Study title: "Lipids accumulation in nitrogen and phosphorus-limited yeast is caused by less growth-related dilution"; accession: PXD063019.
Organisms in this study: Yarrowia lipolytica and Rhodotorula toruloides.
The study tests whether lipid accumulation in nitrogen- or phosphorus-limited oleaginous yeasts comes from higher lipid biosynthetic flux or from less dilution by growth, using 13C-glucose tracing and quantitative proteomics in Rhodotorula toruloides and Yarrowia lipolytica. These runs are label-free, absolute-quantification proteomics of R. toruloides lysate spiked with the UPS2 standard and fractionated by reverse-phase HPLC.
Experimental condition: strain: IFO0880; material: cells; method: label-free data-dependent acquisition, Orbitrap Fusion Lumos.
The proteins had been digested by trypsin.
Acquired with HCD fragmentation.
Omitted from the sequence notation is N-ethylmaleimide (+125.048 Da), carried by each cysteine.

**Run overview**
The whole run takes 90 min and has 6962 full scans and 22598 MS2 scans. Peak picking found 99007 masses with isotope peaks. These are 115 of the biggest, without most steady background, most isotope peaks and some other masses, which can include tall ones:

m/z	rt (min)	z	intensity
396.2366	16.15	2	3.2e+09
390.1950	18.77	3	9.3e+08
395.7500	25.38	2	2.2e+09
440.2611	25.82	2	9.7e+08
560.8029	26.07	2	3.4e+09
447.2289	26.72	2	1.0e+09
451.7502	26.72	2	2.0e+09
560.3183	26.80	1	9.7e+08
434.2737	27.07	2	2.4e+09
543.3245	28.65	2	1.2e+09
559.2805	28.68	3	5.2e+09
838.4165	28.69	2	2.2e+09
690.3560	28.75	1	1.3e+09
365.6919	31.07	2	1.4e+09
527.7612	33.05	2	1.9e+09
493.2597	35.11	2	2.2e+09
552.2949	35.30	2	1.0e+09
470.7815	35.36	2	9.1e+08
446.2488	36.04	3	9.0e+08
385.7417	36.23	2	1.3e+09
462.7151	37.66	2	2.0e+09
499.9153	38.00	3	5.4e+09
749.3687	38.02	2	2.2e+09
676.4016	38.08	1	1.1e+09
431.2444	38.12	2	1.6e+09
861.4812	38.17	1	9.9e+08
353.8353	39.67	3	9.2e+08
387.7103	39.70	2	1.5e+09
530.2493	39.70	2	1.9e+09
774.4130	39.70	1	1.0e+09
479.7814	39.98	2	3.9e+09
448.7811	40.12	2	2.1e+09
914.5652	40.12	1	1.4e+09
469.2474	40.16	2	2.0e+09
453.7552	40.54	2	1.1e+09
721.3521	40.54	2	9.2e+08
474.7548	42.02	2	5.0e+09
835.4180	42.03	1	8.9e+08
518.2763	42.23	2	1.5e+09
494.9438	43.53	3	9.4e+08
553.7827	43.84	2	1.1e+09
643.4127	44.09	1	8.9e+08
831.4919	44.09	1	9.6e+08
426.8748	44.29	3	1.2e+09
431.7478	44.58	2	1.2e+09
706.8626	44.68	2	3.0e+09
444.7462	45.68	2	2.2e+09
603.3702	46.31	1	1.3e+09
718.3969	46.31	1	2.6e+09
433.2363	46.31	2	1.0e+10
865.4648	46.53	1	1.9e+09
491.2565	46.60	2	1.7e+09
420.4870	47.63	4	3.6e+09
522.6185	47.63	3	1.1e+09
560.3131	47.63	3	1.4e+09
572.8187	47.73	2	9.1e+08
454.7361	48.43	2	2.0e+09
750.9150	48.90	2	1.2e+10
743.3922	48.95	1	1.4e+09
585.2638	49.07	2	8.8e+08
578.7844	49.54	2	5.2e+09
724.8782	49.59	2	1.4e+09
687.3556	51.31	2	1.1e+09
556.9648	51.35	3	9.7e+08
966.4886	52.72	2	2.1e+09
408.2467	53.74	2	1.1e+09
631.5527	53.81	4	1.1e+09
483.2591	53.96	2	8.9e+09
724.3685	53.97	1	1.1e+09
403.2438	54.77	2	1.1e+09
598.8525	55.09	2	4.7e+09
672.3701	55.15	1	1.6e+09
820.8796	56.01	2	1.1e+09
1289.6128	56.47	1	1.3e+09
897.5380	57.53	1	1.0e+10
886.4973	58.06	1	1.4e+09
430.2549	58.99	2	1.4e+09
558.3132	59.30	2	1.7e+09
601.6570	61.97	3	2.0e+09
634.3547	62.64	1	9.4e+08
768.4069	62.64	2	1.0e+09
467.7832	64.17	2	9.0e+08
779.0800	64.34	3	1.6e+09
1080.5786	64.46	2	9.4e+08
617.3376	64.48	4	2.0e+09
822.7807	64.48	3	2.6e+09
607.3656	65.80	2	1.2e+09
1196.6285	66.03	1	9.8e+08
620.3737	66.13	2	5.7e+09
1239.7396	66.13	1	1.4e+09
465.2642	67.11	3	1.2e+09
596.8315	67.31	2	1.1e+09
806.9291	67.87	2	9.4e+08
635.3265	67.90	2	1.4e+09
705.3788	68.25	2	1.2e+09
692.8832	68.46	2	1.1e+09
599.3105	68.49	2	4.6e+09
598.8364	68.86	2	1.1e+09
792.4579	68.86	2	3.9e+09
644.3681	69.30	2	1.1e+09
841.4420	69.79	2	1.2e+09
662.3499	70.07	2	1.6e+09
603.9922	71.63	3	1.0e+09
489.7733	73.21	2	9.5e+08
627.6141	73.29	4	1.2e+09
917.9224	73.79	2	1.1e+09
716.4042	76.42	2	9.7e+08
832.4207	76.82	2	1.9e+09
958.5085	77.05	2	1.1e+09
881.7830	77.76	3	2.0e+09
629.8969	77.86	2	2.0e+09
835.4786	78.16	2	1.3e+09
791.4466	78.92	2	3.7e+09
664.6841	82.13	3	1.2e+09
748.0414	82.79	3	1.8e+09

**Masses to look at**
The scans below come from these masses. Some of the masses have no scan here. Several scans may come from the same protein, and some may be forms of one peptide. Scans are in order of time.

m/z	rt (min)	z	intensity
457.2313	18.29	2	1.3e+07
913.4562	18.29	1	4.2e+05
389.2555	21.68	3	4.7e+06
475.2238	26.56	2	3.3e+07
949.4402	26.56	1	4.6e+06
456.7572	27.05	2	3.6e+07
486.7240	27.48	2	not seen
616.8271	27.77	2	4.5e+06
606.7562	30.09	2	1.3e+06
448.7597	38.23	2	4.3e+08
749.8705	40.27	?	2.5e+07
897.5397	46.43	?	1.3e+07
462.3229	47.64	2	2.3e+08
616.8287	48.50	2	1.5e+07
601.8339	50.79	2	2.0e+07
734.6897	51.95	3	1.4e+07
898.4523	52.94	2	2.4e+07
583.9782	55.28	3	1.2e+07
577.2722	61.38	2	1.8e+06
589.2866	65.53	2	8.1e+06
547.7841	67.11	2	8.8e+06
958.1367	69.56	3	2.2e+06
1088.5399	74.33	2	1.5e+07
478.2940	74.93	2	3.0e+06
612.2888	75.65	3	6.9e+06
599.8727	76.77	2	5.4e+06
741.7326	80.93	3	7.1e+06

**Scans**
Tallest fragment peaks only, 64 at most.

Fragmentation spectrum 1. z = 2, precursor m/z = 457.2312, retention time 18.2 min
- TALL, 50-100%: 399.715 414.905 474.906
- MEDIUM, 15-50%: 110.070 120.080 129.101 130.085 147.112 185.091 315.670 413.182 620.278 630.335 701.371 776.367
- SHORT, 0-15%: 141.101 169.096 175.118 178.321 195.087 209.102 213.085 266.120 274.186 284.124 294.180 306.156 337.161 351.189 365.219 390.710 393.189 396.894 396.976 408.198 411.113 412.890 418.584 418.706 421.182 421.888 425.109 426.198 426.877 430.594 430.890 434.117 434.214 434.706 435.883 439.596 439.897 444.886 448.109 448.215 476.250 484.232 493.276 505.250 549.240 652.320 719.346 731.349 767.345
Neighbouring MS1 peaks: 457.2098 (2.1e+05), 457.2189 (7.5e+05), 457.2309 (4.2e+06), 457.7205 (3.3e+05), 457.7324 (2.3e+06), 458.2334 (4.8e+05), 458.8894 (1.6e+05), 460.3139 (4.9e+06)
First choice: DPAHQAFK [highly likely, 95%]
What each peak is:
* 110.070 = immonium H
* 120.080 = immonium F
* 129.101 = y1-H2O+
* 130.085 = y1-NH3+
* 141.101 = int. PA-CO
* 147.112 = y1+
* 169.096 = int. PA
* 185.091 = a2+
* 209.102 = int. AH
* 213.085 = b2+
* 266.120 = b5-H2O++
* 284.124 = b3+
* 294.180 = y2+
* 306.156 = int. PAH
* 315.670 = y5++
* 337.161 = int. AHQ
* 351.189 = y6++
* 365.219 = y3+
* 393.189 = a4+
* 399.715 = y7++
* 408.198 = int. AHQA
* 421.182 = b4+
* 434.214 = int. PAHQ
* 476.250 = y4-NH3+
* 484.232 = int. HQAF
* 493.276 = y4+
* 505.250 = int. PAHQA
* 549.240 = b5+
* 620.278 = b6+
* 630.335 = y5+
* 652.320 = int. PAHQAF
* 701.371 = y6+
* 767.345 = b7+

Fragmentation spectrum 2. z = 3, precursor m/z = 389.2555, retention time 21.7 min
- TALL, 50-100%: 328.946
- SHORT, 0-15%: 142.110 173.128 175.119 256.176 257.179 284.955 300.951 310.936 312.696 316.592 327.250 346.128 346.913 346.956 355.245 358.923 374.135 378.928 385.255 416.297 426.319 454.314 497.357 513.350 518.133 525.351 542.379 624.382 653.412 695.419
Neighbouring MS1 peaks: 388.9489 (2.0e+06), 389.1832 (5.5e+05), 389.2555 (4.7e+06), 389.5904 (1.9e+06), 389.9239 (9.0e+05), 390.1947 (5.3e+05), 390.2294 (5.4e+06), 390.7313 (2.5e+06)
First choice: RVVVAQPIRK [almost certain, 99%]
What each peak is:
* 256.176 = b2+
* 257.179 = y4++
* 312.696 = y5-NH3++
* 327.250 = a3+
* 355.245 = b3+
* 416.297 = y3+
* 426.319 = a4+
* 454.314 = b4+
* 497.357 = a5+
* 513.350 = y4+
* 525.351 = b5+
* 624.382 = y5-NH3+
* 653.412 = b6+
* 695.419 = y6-NH3+

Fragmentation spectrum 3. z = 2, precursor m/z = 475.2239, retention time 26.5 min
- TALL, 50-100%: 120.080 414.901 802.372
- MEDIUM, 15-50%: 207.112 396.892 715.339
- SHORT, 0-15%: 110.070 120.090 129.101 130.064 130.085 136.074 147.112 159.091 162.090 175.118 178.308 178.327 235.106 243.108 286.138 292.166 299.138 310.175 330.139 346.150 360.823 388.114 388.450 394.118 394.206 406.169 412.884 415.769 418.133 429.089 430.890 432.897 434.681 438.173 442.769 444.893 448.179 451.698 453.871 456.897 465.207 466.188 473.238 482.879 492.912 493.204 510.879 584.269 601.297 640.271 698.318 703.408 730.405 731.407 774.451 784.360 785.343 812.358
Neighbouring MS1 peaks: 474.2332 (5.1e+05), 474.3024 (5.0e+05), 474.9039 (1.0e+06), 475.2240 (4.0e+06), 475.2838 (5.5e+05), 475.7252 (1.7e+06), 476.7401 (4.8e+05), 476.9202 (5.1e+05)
First choice: FSNQYYK [almost certain, 99%]
What each peak is:
* 120.080 = immonium F
* 129.101 = y1-H2O+
* 130.085 = y1-NH3+
* 136.074 = immonium Y
* 147.112 = y1+
* 207.112 = a2+
* 235.106 = b2+
* 243.108 = int. NQ
* 292.166 = y2-H2O+
* 310.175 = y2+
* 330.139 = int. SNQ
* 406.169 = int. NQY
* 473.238 = y3+
* 493.204 = int. SNQY
* 584.269 = y4-NH3+
* 601.297 = y4+
* 640.271 = b5+
* 698.318 = y5-NH3+
* 715.339 = y5+
* 784.360 = y6-H2O+
* 785.343 = y6-NH3+
* 802.372 = y6+

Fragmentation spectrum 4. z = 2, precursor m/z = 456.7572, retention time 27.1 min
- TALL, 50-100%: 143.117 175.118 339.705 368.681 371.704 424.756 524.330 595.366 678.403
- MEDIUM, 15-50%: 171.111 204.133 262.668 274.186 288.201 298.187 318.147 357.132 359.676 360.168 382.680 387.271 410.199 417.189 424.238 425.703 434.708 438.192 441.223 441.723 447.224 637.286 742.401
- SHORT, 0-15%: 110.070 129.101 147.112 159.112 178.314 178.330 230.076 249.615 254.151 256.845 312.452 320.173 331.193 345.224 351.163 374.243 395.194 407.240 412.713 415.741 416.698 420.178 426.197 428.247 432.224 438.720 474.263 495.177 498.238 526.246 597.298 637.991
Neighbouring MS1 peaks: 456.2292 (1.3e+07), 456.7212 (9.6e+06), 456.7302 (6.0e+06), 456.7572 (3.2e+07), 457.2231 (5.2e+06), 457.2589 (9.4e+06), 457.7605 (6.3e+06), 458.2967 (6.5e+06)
First choice: GIM[Oxidation]AHVLR [almost certain, 99%]
What each peak is:
* 110.070 = immonium H
* 143.117 = a2+
* 171.111 = b2+
* 175.118 = y1+
* 254.151 = b3-CH4SO+
* 262.668 = y4++
* 288.201 = y2+
* 298.187 = y5++
* 318.147 = b3+
* 339.705 = y6-CH4SO++
* 371.704 = y6++
* 387.271 = y3+
* 424.756 = prec-CH4SO++
* 428.247 = y7++
* 524.330 = y4+
* 526.246 = b5+
* 595.366 = y5+
* 678.403 = y6-CH4SO+
* 742.401 = y6+

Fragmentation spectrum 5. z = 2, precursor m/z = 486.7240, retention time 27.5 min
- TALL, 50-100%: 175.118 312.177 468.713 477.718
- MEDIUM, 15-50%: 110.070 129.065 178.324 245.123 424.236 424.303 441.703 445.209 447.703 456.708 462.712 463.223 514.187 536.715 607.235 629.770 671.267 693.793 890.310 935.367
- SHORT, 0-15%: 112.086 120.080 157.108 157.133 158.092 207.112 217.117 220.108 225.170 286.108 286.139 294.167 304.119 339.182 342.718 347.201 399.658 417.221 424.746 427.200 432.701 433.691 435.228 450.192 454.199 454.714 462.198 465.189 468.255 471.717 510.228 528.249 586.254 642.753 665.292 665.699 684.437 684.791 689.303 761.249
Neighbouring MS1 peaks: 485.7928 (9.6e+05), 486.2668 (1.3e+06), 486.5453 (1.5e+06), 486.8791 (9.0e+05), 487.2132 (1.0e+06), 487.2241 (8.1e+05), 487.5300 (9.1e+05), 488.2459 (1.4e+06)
First choice: not identified

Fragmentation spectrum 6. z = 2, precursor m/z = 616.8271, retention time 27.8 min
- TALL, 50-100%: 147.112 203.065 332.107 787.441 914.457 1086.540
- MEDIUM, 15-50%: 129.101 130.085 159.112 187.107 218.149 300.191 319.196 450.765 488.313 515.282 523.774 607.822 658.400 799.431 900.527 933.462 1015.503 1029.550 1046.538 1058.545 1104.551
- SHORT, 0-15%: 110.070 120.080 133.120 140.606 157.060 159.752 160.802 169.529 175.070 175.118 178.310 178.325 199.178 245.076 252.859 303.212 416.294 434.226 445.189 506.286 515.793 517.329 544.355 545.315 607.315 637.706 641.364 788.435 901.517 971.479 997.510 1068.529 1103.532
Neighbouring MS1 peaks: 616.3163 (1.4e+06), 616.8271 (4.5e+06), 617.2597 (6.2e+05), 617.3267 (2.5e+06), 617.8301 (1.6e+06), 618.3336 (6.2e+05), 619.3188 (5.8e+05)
First choice: SVLIRDDDTAK [almost certain, 99%]
What each peak is:
* 129.101 = y1-H2O+
* 130.085 = y1-NH3+
* 147.112 = y1+
* 159.112 = a2+
* 187.107 = b2+
* 218.149 = y2+
* 300.191 = b3+
* 319.196 = y3+
* 434.226 = y4+
* 523.774 = y9++
* 607.822 = prec-H2O++
* 799.431 = b7+
* 914.457 = b8+
* 933.462 = y8+
* 1015.503 = b9+
* 1046.538 = y9+
* 1058.545 = a10+
* 1068.529 = b10-H2O+
* 1086.540 = b10+
Likely also present: SDEIENQLRK, 2+, precursor 616.32. Ions: b2+ 203.065, y2+ 303.212, b3+ 332.107, y3+ 416.294, b4+ 445.189, y4+ 544.355, y5+ 658.400, y6+ 787.441, y7+ 900.527

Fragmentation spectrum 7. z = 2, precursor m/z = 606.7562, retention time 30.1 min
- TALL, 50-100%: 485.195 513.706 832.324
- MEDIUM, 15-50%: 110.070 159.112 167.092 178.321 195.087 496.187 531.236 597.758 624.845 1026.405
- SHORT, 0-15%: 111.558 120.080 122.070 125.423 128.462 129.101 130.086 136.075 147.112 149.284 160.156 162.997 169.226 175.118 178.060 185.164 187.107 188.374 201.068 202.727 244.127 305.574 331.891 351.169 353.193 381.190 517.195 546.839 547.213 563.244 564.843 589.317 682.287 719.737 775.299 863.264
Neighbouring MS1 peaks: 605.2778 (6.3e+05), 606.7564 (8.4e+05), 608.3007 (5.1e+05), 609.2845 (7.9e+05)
First choice: SVGHGEDQCR [almost certain, 99%]
What each peak is:
* 110.070 = immonium H
* 159.112 = a2+
* 167.092 = int. GH-CO
* 175.118 = y1+
* 187.107 = b2+
* 195.087 = int. GH
* 244.127 = b3+
* 353.193 = a4+
* 381.190 = b4+
* 485.195 = y7++
* 513.706 = y8++
* 531.236 = y3+
* 563.244 = y9++
* 597.758 = prec-H2O++
* 682.287 = b7+
* 775.299 = y5+
* 832.324 = y6+
* 1026.405 = y8+

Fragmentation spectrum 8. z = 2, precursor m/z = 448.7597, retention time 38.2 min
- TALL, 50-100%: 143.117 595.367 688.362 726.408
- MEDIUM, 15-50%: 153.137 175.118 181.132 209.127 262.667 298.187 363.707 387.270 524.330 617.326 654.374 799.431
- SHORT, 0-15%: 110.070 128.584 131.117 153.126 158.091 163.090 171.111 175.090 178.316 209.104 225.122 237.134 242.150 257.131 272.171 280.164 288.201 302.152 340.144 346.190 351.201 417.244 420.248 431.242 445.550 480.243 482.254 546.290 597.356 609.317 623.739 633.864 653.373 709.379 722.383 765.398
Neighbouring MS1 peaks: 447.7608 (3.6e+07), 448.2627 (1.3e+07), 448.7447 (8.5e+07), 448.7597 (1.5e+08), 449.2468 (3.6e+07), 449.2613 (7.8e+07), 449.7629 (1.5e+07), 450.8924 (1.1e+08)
Compared with scan 4, this peptide measures about 16.00 Da lighter. Recurring here: that scan's b2+, y1+, y2+, y3+, y4+, y4++, y5+ and y5++. Moved by the same mass, divided by the ion's charge: that scan's b3+ to 302.152, y6+ to 726.408, y6++ to 363.707, y7++ to 420.248.
First choice: GIMAHVLR [almost certain, 99%]
What each peak is:
* 110.070 = immonium H
* 143.117 = a2+
* 158.091 = y1-NH3+
* 171.111 = b2+
* 175.118 = y1+
* 209.104 = int. AH
* 237.134 = int. HV
* 262.667 = y4++
* 288.201 = y2+
* 298.187 = y5++
* 302.152 = b3+
* 340.144 = int. MAH
* 363.707 = y6++
* 387.270 = y3+
* 420.248 = y7++
* 524.330 = y4+
* 595.367 = y5+
* 609.317 = b6+
* 709.379 = y6-NH3+
* 726.408 = y6+

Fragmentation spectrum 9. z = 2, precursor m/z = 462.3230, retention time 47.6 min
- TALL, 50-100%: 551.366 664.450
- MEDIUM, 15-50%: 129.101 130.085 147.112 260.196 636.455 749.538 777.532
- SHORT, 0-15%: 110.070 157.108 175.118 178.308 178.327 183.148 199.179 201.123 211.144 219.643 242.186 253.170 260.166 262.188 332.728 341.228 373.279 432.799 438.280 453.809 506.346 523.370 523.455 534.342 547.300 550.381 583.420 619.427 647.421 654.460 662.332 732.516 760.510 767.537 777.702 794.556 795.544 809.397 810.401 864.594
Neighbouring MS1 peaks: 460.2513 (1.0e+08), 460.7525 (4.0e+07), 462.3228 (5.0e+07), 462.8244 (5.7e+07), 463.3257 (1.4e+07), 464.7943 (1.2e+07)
First choice: RLAPILIK [almost certain, 99%]
What each peak is:
* 129.101 = y1-H2O+
* 130.085 = y1-NH3+
* 147.112 = y1+
* 183.148 = int. PI-CO
* 211.144 = int. PI
* 219.643 = b4++
* 242.186 = y2-H2O+
* 260.196 = y2+
* 332.728 = b6++
* 341.228 = b3+
* 373.279 = y3+
* 438.280 = b4+
* 453.809 = prec-NH3++
* 523.370 = a5+
* 534.342 = b5-NH3+
* 551.366 = b5+
* 583.420 = y5+
* 636.455 = a6+
* 647.421 = b6-NH3+
* 654.460 = y6+
* 664.450 = b6+
* 749.538 = a7+
* 760.510 = b7-NH3+
* 767.537 = y7+
* 777.532 = b7+

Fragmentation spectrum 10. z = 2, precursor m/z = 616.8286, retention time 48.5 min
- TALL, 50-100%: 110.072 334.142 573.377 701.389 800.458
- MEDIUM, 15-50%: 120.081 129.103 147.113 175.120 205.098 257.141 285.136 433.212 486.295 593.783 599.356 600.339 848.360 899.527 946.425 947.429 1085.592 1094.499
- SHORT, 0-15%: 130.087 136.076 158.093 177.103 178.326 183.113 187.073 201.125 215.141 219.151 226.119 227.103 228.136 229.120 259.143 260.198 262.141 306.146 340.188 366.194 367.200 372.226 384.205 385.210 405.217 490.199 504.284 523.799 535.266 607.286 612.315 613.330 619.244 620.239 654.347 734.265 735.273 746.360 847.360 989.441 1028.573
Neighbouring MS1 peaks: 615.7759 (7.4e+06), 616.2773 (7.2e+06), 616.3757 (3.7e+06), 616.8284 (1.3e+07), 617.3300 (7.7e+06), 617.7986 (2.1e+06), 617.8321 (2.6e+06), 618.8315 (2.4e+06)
First choice: FGEVVTNPEIK [almost certain, 99%]
What each peak is:
* 120.081 = immonium F
* 129.103 = y1-H2O+
* 130.087 = y1-NH3+
* 147.113 = y1+
* 177.103 = a2+
* 183.113 = int. VT-H2O
* 187.073 = int. GE
* 201.125 = int. VT
* 205.098 = b2+
* 227.103 = int. PE
* 229.120 = int. EV
* 260.198 = y2+
* 306.146 = a3+
* 334.142 = b3+
* 340.188 = int. PEI
* 385.210 = int. GEVV
* 405.217 = a4+
* 433.212 = b4+
* 486.295 = y4+
* 600.339 = y5+
* 701.389 = y6+
* 800.458 = y7+
* 899.527 = y8+
* 1028.573 = y9+
* 1085.592 = y10+
Likely also present: HFVLDECDK, 2+, precursor 615.78. Ions: y2+ 262.141, b2+ 285.136, b3+ 384.205, y3+ 490.199, b5+ 612.315, y4+ 619.244, y6+ 847.360, y7+ 946.425

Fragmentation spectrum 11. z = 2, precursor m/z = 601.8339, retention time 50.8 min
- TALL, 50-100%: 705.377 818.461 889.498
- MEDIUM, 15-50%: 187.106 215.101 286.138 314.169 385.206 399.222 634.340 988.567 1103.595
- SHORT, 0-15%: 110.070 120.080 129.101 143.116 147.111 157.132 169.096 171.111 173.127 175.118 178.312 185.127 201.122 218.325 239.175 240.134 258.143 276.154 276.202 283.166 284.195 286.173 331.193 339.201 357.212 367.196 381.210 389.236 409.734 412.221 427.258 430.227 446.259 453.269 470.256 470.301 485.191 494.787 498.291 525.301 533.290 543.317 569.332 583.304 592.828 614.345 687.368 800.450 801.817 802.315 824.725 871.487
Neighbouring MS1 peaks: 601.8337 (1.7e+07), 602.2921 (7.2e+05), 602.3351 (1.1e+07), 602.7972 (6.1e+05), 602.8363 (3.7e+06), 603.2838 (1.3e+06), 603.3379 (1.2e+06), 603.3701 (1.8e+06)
First choice: VDVALATSGIEK [almost certain, 99%]
What each peak is:
* 129.101 = y1-H2O+
* 143.116 = int. VA-CO
* 147.111 = y1+
* 157.132 = int. AL-CO
* 171.111 = int. VA
* 185.127 = int. AL
* 187.106 = a2+
* 215.101 = b2+
* 258.143 = y2-H2O+
* 276.154 = y2+
* 284.195 = int. VAL
* 286.138 = int. DVA
* 286.173 = a3+
* 314.169 = b3+
* 357.212 = a4+
* 367.196 = b4-H2O+
* 385.206 = b4+
* 389.236 = y3+
* 399.222 = int. DVAL
* 409.734 = y8++
* 446.259 = y4+
* 494.787 = y10++
* 498.291 = b5+
* 533.290 = y5+
* 569.332 = b6+
* 592.828 = prec-H2O++
* 634.340 = y6+
* 687.368 = y7-H2O+
* 705.377 = y7+
* 800.450 = y8-H2O+
* 818.461 = y8+
* 871.487 = y9-H2O+
* 889.498 = y9+
* 988.567 = y10+
* 1103.595 = y11+

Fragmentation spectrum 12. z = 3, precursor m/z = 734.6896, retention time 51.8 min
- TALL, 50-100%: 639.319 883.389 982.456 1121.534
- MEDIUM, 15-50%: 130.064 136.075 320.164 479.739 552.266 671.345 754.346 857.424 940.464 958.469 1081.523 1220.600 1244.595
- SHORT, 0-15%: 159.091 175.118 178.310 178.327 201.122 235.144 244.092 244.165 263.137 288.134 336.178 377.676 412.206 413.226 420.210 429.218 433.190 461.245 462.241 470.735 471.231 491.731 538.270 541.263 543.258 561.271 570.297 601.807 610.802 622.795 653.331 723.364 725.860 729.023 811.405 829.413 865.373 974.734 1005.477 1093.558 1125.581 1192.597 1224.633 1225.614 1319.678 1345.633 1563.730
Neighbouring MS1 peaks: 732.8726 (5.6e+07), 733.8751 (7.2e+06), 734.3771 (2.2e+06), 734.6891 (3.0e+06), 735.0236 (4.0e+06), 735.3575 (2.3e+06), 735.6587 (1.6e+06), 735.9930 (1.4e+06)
First choice: REGQVTWTYVVEDPETHR [almost certain, 99%]
What each peak is:
* 136.075 = immonium Y
* 159.091 = immonium W
* 175.118 = y1+
* 201.122 = int. VT
* 235.144 = int. YV-CO
* 263.137 = int. YV
* 288.134 = int. TW
* 320.164 = y5++
* 336.178 = b6++
* 377.676 = y6++
* 413.226 = y3+
* 420.210 = b7-H2O++
* 429.218 = b7++
* 433.190 = y7-H2O++
* 470.735 = b8-H2O++
* 471.231 = b4+
* 479.739 = b8++
* 491.731 = y8++
* 541.263 = y9++
* 552.266 = b9-H2O++
* 561.271 = b9++
* 570.297 = b5+
* 610.802 = b10++
* 622.795 = y10++
* 639.319 = y5+
* 653.331 = b6-H2O+
* 671.345 = b6+
* 754.346 = y6+
* 857.424 = b7+
* 865.373 = y7-H2O+
* 883.389 = y7+
* 940.464 = b8-H2O+
* 958.469 = b8+
* 982.456 = y8+
* 1005.477 = b17-H2O++
* 1081.523 = y9+
* 1121.534 = b9+
* 1220.600 = b10+
* 1244.595 = y10+
* 1319.678 = b11+
* 1345.633 = y11+
* 1563.730 = b13+

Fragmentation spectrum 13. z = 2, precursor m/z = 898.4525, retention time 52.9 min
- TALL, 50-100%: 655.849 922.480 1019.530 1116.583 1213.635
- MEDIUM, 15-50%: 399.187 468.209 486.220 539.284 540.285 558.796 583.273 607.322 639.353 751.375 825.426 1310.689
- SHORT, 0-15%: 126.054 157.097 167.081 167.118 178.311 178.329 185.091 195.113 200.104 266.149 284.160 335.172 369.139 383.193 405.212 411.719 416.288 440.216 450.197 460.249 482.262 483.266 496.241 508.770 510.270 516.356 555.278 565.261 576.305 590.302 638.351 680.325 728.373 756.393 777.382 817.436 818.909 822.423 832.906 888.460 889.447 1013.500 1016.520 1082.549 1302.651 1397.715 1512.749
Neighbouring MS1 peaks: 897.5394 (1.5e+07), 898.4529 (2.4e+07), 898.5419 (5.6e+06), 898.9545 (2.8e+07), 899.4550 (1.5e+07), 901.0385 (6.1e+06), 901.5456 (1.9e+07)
First choice: PSVDSPPPPPPPHAQYL [almost certain, 99%]
What each peak is:
* 157.097 = a2+
* 167.081 = b2-H2O+
* 167.118 = int. PP-CO
* 185.091 = b2+
* 195.113 = int. PP
* 200.104 = int. AQ
* 266.149 = b3-H2O+
* 284.160 = b3+
* 399.187 = b4+
* 405.212 = y3-H2O+
* 468.209 = b5-H2O+
* 486.220 = b5+
* 510.270 = y9++
* 555.278 = a6+
* 558.796 = y10++
* 565.261 = b6-H2O+
* 583.273 = b6+
* 607.322 = y11++
* 655.849 = y12++
* 680.325 = b7+
* 728.373 = y6+
* 751.375 = b15++
* 777.382 = b8+
* 825.426 = y7+
* 832.906 = b16++
* 889.447 = prec-H2O++
* 922.480 = y8+
* 1019.530 = y9+
* 1116.583 = y10+
* 1213.635 = y11+
* 1302.651 = b13+
* 1310.689 = y12+
* 1397.715 = y13+
* 1512.749 = y14+

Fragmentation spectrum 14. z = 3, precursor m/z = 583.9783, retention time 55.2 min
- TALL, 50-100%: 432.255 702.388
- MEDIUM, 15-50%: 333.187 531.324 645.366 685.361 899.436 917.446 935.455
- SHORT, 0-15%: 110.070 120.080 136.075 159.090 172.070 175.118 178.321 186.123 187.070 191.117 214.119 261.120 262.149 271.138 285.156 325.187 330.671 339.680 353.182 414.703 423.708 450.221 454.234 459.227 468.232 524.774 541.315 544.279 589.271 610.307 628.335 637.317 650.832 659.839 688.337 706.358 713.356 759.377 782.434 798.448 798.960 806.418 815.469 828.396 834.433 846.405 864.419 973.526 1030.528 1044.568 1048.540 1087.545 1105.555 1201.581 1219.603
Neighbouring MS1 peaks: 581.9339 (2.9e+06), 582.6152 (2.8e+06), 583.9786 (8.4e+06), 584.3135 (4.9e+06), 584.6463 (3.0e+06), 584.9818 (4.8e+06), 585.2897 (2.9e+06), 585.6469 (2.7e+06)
First choice: EGPSVHVASAIGNVVASR [almost certain, 99%]
What each peak is:
* 110.070 = immonium H
* 172.070 = int. GN
* 175.118 = y1+
* 186.123 = int. NV-CO
* 187.070 = b2+
* 214.119 = int. NV
* 262.149 = y2+
* 271.138 = int. GNV
* 285.156 = int. IGN
* 333.187 = y3+
* 423.708 = b9-H2O++
* 432.255 = y4+
* 459.227 = b10-H2O++
* 468.232 = b10++
* 524.774 = b11++
* 531.324 = y5+
* 544.279 = b12-H2O++
* 589.271 = b6-H2O+
* 610.307 = b13++
* 628.335 = y6-NH3+
* 645.366 = y6+
* 650.832 = b14-H2O++
* 659.839 = b14++
* 685.361 = y7-NH3+
* 688.337 = b7-H2O+
* 702.388 = y7+
* 759.377 = b8-H2O+
* 782.434 = y16++
* 798.448 = y8-NH3+
* 815.469 = y8+
* 846.405 = b9-H2O+
* 864.419 = b9+
* 917.446 = b10-H2O+
* 935.455 = b10+
* 1030.528 = b11-H2O+
* 1044.568 = y11+
* 1048.540 = b11+
* 1087.545 = b12-H2O+
* 1105.555 = b12+
* 1201.581 = b13-H2O+
* 1219.603 = b13+

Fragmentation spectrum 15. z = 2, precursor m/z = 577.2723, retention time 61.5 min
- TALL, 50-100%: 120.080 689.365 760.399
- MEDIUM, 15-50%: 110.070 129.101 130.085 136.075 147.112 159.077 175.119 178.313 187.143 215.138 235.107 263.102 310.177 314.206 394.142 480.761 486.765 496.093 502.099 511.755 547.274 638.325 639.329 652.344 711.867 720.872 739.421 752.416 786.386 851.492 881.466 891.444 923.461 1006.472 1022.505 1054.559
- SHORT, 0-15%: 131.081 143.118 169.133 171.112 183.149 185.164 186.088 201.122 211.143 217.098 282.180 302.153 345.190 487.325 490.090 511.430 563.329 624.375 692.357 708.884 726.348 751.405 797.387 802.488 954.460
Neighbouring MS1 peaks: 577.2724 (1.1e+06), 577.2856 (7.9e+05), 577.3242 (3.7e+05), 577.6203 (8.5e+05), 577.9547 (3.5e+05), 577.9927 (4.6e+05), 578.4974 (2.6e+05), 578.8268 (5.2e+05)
First choice: FDMAPMLSNK [almost certain, 99%]
What each peak is:
* 120.080 = immonium F
* 129.101 = y1-H2O+
* 130.085 = y1-NH3+
* 147.112 = y1+
* 235.107 = a2+
* 263.102 = b2+
* 345.190 = y6++
* 394.142 = b3+
* 689.365 = y6+
* 760.399 = y7+
* 891.444 = y8+
* 1006.472 = y9+

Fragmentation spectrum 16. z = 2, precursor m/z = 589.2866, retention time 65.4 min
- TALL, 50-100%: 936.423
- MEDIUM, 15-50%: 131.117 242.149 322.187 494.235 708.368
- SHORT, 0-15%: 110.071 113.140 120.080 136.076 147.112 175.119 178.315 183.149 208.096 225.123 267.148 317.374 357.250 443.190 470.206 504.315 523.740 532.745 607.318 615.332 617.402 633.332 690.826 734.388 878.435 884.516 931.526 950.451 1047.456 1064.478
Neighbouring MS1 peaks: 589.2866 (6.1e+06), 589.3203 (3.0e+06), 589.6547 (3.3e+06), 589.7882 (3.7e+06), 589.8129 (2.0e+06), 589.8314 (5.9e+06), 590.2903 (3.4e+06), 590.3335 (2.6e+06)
First choice: LQCTLGDFR [almost certain, 99%]
What each peak is:
* 120.080 = immonium F
* 175.119 = y1+
* 225.123 = b2-NH3+
* 242.149 = b2+
* 322.187 = y2+
* 470.206 = b3+
* 494.235 = y4+
* 523.740 = y8-H2O++
* 532.745 = y8++
* 607.318 = y5+
* 708.368 = y6+
* 936.423 = y7+
* 1047.456 = y8-NH3+
* 1064.478 = y8+

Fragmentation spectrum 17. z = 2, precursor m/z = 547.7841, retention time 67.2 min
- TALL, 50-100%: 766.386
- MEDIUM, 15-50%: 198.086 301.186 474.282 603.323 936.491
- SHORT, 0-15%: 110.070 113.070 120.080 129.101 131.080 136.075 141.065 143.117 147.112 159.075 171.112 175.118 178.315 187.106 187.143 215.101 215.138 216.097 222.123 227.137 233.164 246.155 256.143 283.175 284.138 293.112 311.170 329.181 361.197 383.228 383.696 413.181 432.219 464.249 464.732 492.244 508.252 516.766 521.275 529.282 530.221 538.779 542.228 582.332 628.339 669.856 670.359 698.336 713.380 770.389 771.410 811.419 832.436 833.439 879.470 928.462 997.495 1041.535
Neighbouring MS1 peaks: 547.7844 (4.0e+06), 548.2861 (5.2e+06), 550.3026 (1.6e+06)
First choice: GTGLYELWR [almost certain, 99%]
What each peak is:
* 131.080 = a2+
* 136.075 = immonium Y
* 141.065 = b2-H2O+
* 143.117 = int. GL-CO
* 159.075 = b2+
* 171.112 = int. GL
* 175.118 = y1+
* 198.086 = b3-H2O+
* 216.097 = b3+
* 293.112 = int. YE
* 301.186 = a4+
* 311.170 = b4-H2O+
* 329.181 = b4+
* 361.197 = y2+
* 383.696 = y5++
* 464.249 = a5+
* 474.282 = y3+
* 492.244 = b5+
* 538.779 = prec-H2O++
* 603.323 = y4+
* 766.386 = y5+
* 879.470 = y6+
* 936.491 = y7+

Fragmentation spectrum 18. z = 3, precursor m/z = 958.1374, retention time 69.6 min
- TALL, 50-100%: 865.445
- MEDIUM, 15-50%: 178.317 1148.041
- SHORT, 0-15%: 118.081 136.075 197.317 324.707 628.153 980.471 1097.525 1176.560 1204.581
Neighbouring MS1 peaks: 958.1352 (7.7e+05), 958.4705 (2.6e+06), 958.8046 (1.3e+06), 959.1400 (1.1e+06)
First choice: VTYTLTSFDDPPTSHQYTVSASSLVR [about even, 60%]
What each peak is:
* 136.075 = immonium Y
* 865.445 = y16++
* 980.471 = y18++
* 1097.525 = y20++
* 1148.041 = y21++
* 1204.581 = y22++

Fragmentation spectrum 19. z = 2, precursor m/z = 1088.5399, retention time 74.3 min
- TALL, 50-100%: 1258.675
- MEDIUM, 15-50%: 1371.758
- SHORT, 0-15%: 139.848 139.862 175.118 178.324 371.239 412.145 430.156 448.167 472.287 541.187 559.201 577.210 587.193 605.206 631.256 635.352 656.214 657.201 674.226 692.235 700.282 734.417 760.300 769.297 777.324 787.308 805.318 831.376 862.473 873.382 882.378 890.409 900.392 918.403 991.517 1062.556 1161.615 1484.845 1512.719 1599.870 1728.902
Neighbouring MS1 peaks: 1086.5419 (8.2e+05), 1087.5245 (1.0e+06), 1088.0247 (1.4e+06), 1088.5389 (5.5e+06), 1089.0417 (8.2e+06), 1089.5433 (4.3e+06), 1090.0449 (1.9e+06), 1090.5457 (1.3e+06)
First choice: SSGSEEDLLPVAEQVYTPVR [almost certain, 99%]
What each peak is:
* 175.118 = y1+
* 371.239 = y3+
* 430.156 = b5-H2O+
* 448.167 = b5+
* 472.287 = y4+
* 559.201 = b6-H2O+
* 577.210 = b6+
* 635.352 = y5+
* 674.226 = b7-H2O+
* 692.235 = b7+
* 734.417 = y6+
* 777.324 = a8+
* 787.308 = b8-H2O+
* 805.318 = b8+
* 862.473 = y7+
* 890.409 = a9+
* 900.392 = b9-H2O+
* 918.403 = b9+
* 991.517 = y8+
* 1062.556 = y9+
* 1161.615 = y10+
* 1258.675 = y11+
* 1371.758 = y12+
* 1484.845 = y13+
* 1599.870 = y14+
* 1728.902 = y15+

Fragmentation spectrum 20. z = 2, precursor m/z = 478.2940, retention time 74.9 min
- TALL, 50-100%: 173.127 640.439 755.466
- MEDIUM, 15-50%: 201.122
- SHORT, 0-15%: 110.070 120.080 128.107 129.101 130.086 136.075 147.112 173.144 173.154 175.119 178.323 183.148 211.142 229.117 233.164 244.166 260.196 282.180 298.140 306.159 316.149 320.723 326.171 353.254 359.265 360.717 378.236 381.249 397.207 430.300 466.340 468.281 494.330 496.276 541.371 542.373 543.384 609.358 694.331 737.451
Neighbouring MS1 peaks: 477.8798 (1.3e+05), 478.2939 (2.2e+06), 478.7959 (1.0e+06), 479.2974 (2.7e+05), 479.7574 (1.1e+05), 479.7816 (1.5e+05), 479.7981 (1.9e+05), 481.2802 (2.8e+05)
First choice: SLDPLAVLK [almost certain, 99%]
What each peak is:
* 129.101 = y1-H2O+
* 130.086 = y1-NH3+
* 147.112 = y1+
* 173.127 = a2+
* 183.148 = int. PL-CO
* 201.122 = b2+
* 211.142 = int. PL
* 229.117 = int. LD
* 260.196 = y2+
* 282.180 = int. PLA
* 298.140 = b3-H2O+
* 316.149 = b3+
* 320.723 = y6++
* 326.171 = int. LDP
* 359.265 = y3+
* 378.236 = y7++
* 381.249 = int. PLAV
* 397.207 = int. DPLA
* 430.300 = y4+
* 494.330 = int. PLAVL
* 543.384 = y5+
* 640.439 = y6+
* 737.451 = y7-H2O+
* 755.466 = y7+

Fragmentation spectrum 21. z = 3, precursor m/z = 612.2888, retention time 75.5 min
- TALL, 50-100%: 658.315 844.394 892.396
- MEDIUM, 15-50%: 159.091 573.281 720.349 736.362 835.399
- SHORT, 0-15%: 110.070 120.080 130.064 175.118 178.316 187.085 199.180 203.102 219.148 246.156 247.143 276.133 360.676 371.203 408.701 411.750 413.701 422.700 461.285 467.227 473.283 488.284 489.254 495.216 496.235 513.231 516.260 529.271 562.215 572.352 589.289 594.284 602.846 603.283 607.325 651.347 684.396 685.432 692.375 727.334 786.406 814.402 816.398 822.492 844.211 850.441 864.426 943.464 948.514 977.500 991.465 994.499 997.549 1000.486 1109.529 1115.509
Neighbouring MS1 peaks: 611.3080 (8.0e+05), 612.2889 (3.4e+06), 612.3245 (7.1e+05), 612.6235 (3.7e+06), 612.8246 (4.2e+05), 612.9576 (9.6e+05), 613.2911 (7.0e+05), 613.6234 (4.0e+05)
First choice: RVDTGEWVGDFGLCR [almost certain, 99%]
What each peak is:
* 120.080 = b2-NH3++
* 159.091 = immonium W
* 175.118 = y1+
* 360.676 = y5++
* 371.203 = b3+
* 422.700 = b7++
* 496.235 = y8++
* 516.260 = y3+
* 529.271 = b5+
* 573.281 = y4+
* 658.315 = b6+
* 720.349 = y5+
* 816.398 = a7+
* 844.394 = b7+
* 892.396 = y7+
* 943.464 = b8+
* 991.465 = y8+
* 1000.486 = b9+
* 1115.509 = b10+

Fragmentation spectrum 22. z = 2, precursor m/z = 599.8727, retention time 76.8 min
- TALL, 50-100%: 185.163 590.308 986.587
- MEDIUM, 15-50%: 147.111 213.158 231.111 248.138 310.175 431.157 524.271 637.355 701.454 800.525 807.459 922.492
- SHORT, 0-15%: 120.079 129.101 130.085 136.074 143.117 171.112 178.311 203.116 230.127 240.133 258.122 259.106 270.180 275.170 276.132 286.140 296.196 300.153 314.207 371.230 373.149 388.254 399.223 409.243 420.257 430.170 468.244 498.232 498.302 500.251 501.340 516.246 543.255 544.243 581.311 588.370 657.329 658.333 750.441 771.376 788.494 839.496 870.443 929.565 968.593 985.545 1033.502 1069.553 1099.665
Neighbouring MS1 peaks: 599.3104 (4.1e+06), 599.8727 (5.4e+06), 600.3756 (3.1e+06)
First choice: VLGEVISILQK [almost certain, 99%]
What each peak is:
* 129.101 = y1-H2O+
* 130.085 = y1-NH3+
* 147.111 = y1+
* 185.163 = a2+
* 213.158 = b2+
* 270.180 = b3+
* 275.170 = y2+
* 286.140 = int. GEV
* 296.196 = int. ISI-H2O
* 300.153 = int. LGE
* 314.207 = int. ISI
* 371.230 = y3-NH3+
* 388.254 = y3+
* 399.223 = b4+
* 501.340 = y4+
* 588.370 = y5+
* 701.454 = y6+
* 800.525 = y7+
* 929.565 = y8+
* 986.587 = y9+
* 1099.665 = y10+

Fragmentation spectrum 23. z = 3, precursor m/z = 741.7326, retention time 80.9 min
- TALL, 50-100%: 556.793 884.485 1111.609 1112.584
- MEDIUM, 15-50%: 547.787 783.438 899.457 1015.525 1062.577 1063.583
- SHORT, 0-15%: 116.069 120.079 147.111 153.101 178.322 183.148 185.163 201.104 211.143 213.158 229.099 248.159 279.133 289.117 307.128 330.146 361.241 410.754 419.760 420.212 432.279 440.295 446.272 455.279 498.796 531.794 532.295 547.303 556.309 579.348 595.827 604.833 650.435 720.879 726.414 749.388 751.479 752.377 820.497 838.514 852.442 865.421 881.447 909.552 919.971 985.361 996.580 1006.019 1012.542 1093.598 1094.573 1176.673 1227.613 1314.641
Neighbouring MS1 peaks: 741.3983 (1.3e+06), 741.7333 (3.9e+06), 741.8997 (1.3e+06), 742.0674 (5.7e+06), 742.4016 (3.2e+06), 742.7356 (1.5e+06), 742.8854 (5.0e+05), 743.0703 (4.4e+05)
First choice: VLARPLTSASDPMTGFFAITK [almost certain, 99%]
What each peak is:
* 116.069 = y2-NH3++
* 120.079 = immonium F
* 147.111 = y1+
* 183.148 = int. PL-CO
* 185.163 = a2+
* 201.104 = int. PM-CO
* 211.143 = int. PL
* 213.158 = b2+
* 229.099 = int. PM
* 248.159 = y2+
* 330.146 = int. PMT
* 361.241 = y3+
* 410.754 = b8-H2O++
* 419.760 = b8++
* 432.279 = y4+
* 440.295 = b4+
* 446.272 = b9-H2O++
* 455.279 = b9++
* 498.796 = b10++
* 547.303 = b11-H2O++
* 547.787 = b11-NH3++
* 556.309 = b11++
* 556.793 = y10++
* 579.348 = y5+
* 595.827 = b12-H2O++
* 604.833 = b12++
* 650.435 = b6+
* 720.879 = b14++
* 726.414 = y6+
* 749.388 = b15++
* 751.479 = b7+
* 783.438 = y7+
* 820.497 = b8-H2O+
* 838.514 = b8+
* 884.485 = y8+
* 909.552 = b9+
* 996.580 = b10+
* 1006.019 = y19++
* 1015.525 = y9+
* 1093.598 = b11-H2O+
* 1094.573 = b11-NH3+
* 1111.609 = b11+
* 1112.584 = y10+
* 1227.613 = y11+
* 1314.641 = y12+

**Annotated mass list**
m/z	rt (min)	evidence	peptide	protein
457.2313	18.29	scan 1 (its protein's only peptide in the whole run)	DPAHQAFK	RHTO0S10e06106g1_1 (A0A061B5S7) (rests on one peptide)
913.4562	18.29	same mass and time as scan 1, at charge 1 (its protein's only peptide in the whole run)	DPAHQAFK	RHTO0S10e06106g1_1 (A0A061B5S7) (rests on one peptide)
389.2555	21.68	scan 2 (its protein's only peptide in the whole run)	RVVVAQPIRK	Phosducin domain-containing protein (A0A0K3C942) (rests on one peptide)
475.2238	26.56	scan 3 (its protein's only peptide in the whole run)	FSNQYYK	Peroxidase (A0A0K3CLV3) (rests on one peptide)
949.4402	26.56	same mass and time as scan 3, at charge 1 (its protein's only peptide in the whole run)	FSNQYYK	Peroxidase (A0A0K3CLV3) (rests on one peptide)
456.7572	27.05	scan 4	GIM[Oxidation]AHVLR	FGENESH: predicted gene_16.144 protein (A0A0K3CRC9)
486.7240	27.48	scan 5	unassigned	-
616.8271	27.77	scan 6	SVLIRDDDTAK	BY PROTMAP: gi|472588286|gb|EMS25758.1| nucleoporin Pom152 [Rhodosporidium toruloides NP11] gi|647396073|emb|CDR38095.1| RHTO0S03e03422g1_1 [Rhodosporidium toruloides] (A0A0K3CFG7)
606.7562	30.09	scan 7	SVGHGEDQCR	BY PROTMAP: gi|472588286|gb|EMS25758.1| nucleoporin Pom152 [Rhodosporidium toruloides NP11] gi|647396073|emb|CDR38095.1| RHTO0S03e03422g1_1 [Rhodosporidium toruloides] (A0A0K3CFG7)
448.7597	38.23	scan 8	GIMAHVLR	FGENESH: predicted gene_16.144 protein (A0A0K3CRC9)
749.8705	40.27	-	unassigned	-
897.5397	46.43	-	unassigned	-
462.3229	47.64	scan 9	RLAPILIK	Glycylpeptide N-tetradecanoyltransferase (A0A2T0A6E8)
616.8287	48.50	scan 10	FGEVVTNPEIK	eIF-2-alpha kinase activator GCN1 (A0A0K3C738)
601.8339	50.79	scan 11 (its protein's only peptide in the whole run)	VDVALATSGIEK	Uncharacterized protein (A0A0K3CDP9) (rests on one peptide)
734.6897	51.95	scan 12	REGQVTWTYVVEDPETHR	Glycylpeptide N-tetradecanoyltransferase (A0A2T0A6E8)
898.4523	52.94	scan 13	PSVDSPPPPPPPHAQYL	FGENESH: predicted gene_16.144 protein (A0A0K3CRC9)
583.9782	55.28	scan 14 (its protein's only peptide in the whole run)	EGPSVHVASAIGNVVASR	Chloride channel protein (A0A0K3CG23) (rests on one peptide)
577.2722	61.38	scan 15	FDMAPMLSNK	Glycylpeptide N-tetradecanoyltransferase (A0A2T0A6E8)
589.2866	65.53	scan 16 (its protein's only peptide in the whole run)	LQCTLGDFR	NOP7 (rests on one peptide)
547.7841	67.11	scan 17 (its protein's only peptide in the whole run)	GTGLYELWR	Elongator complex protein 3 (A0A2T0A6H5) (rests on one peptide)
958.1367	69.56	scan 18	VTYTLTSFDDPPTSHQYTVSASSLVR (uncertain)	BY PROTMAP: gi|472588286|gb|EMS25758.1| nucleoporin Pom152 [Rhodosporidium toruloides NP11] gi|647396073|emb|CDR38095.1| RHTO0S03e03422g1_1 [Rhodosporidium toruloides] (A0A0K3CFG7), if the peptide is right
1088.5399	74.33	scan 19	SSGSEEDLLPVAEQVYTPVR	eIF-2-alpha kinase activator GCN1 (A0A0K3C738)
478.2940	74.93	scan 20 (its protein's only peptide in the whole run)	SLDPLAVLK	RNA binding protein (A0A0K3CMP8) (rests on one peptide)
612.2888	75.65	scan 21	RVDTGEWVGDFGLCR	FGENESH: predicted gene_16.144 protein (A0A0K3CRC9)
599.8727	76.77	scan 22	VLGEVISILQK	eIF-2-alpha kinase activator GCN1 (A0A0K3C738)
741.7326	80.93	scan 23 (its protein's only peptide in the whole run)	VLARPLTSASDPMTGFFAITK	Dolichol-phosphate mannosyltransferase subunit 1 (A0A0K3CBU1) (rests on one peptide)

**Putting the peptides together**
- Scans 4, 8, 13 and 21: 3 peptides of FGENESH: predicted gene_16.144 protein (FGENESH: predicted gene_16.144, A0A0K3CRC9). These scans cover residues 2-18, 155-169 and 214-221 of its 253 residues.
- Scans 6 and 7: 2 peptides of BY PROTMAP: gi|472588286|gb|EMS25758.1| nucleoporin Pom152 [Rhodosporidium toruloides NP11] gi|647396073|emb|CDR38095.1| RHTO0S03e03422g1_1 [Rhodosporidium toruloides] (FGENESH: predicted gene_8.175, A0A0K3CFG7). These scans cover residues 828-838 and 1211-1220 of its 1331 residues. Scan 18 may belong here too.
- Scans 9, 12 and 15: 3 peptides of Glycylpeptide N-tetradecanoyltransferase (AAT19DRAFT_15158, A0A2T0A6E8). These scans cover residues 339-346, 441-450 and 468-485 of its 641 residues.
- Scans 10, 19 and 22: 3 peptides of eIF-2-alpha kinase activator GCN1 (FGENESH: predicted gene_2.539, A0A0K3C738). These scans cover residues 357-376, 1575-1585 and 1973-1983 of its 2569 residues.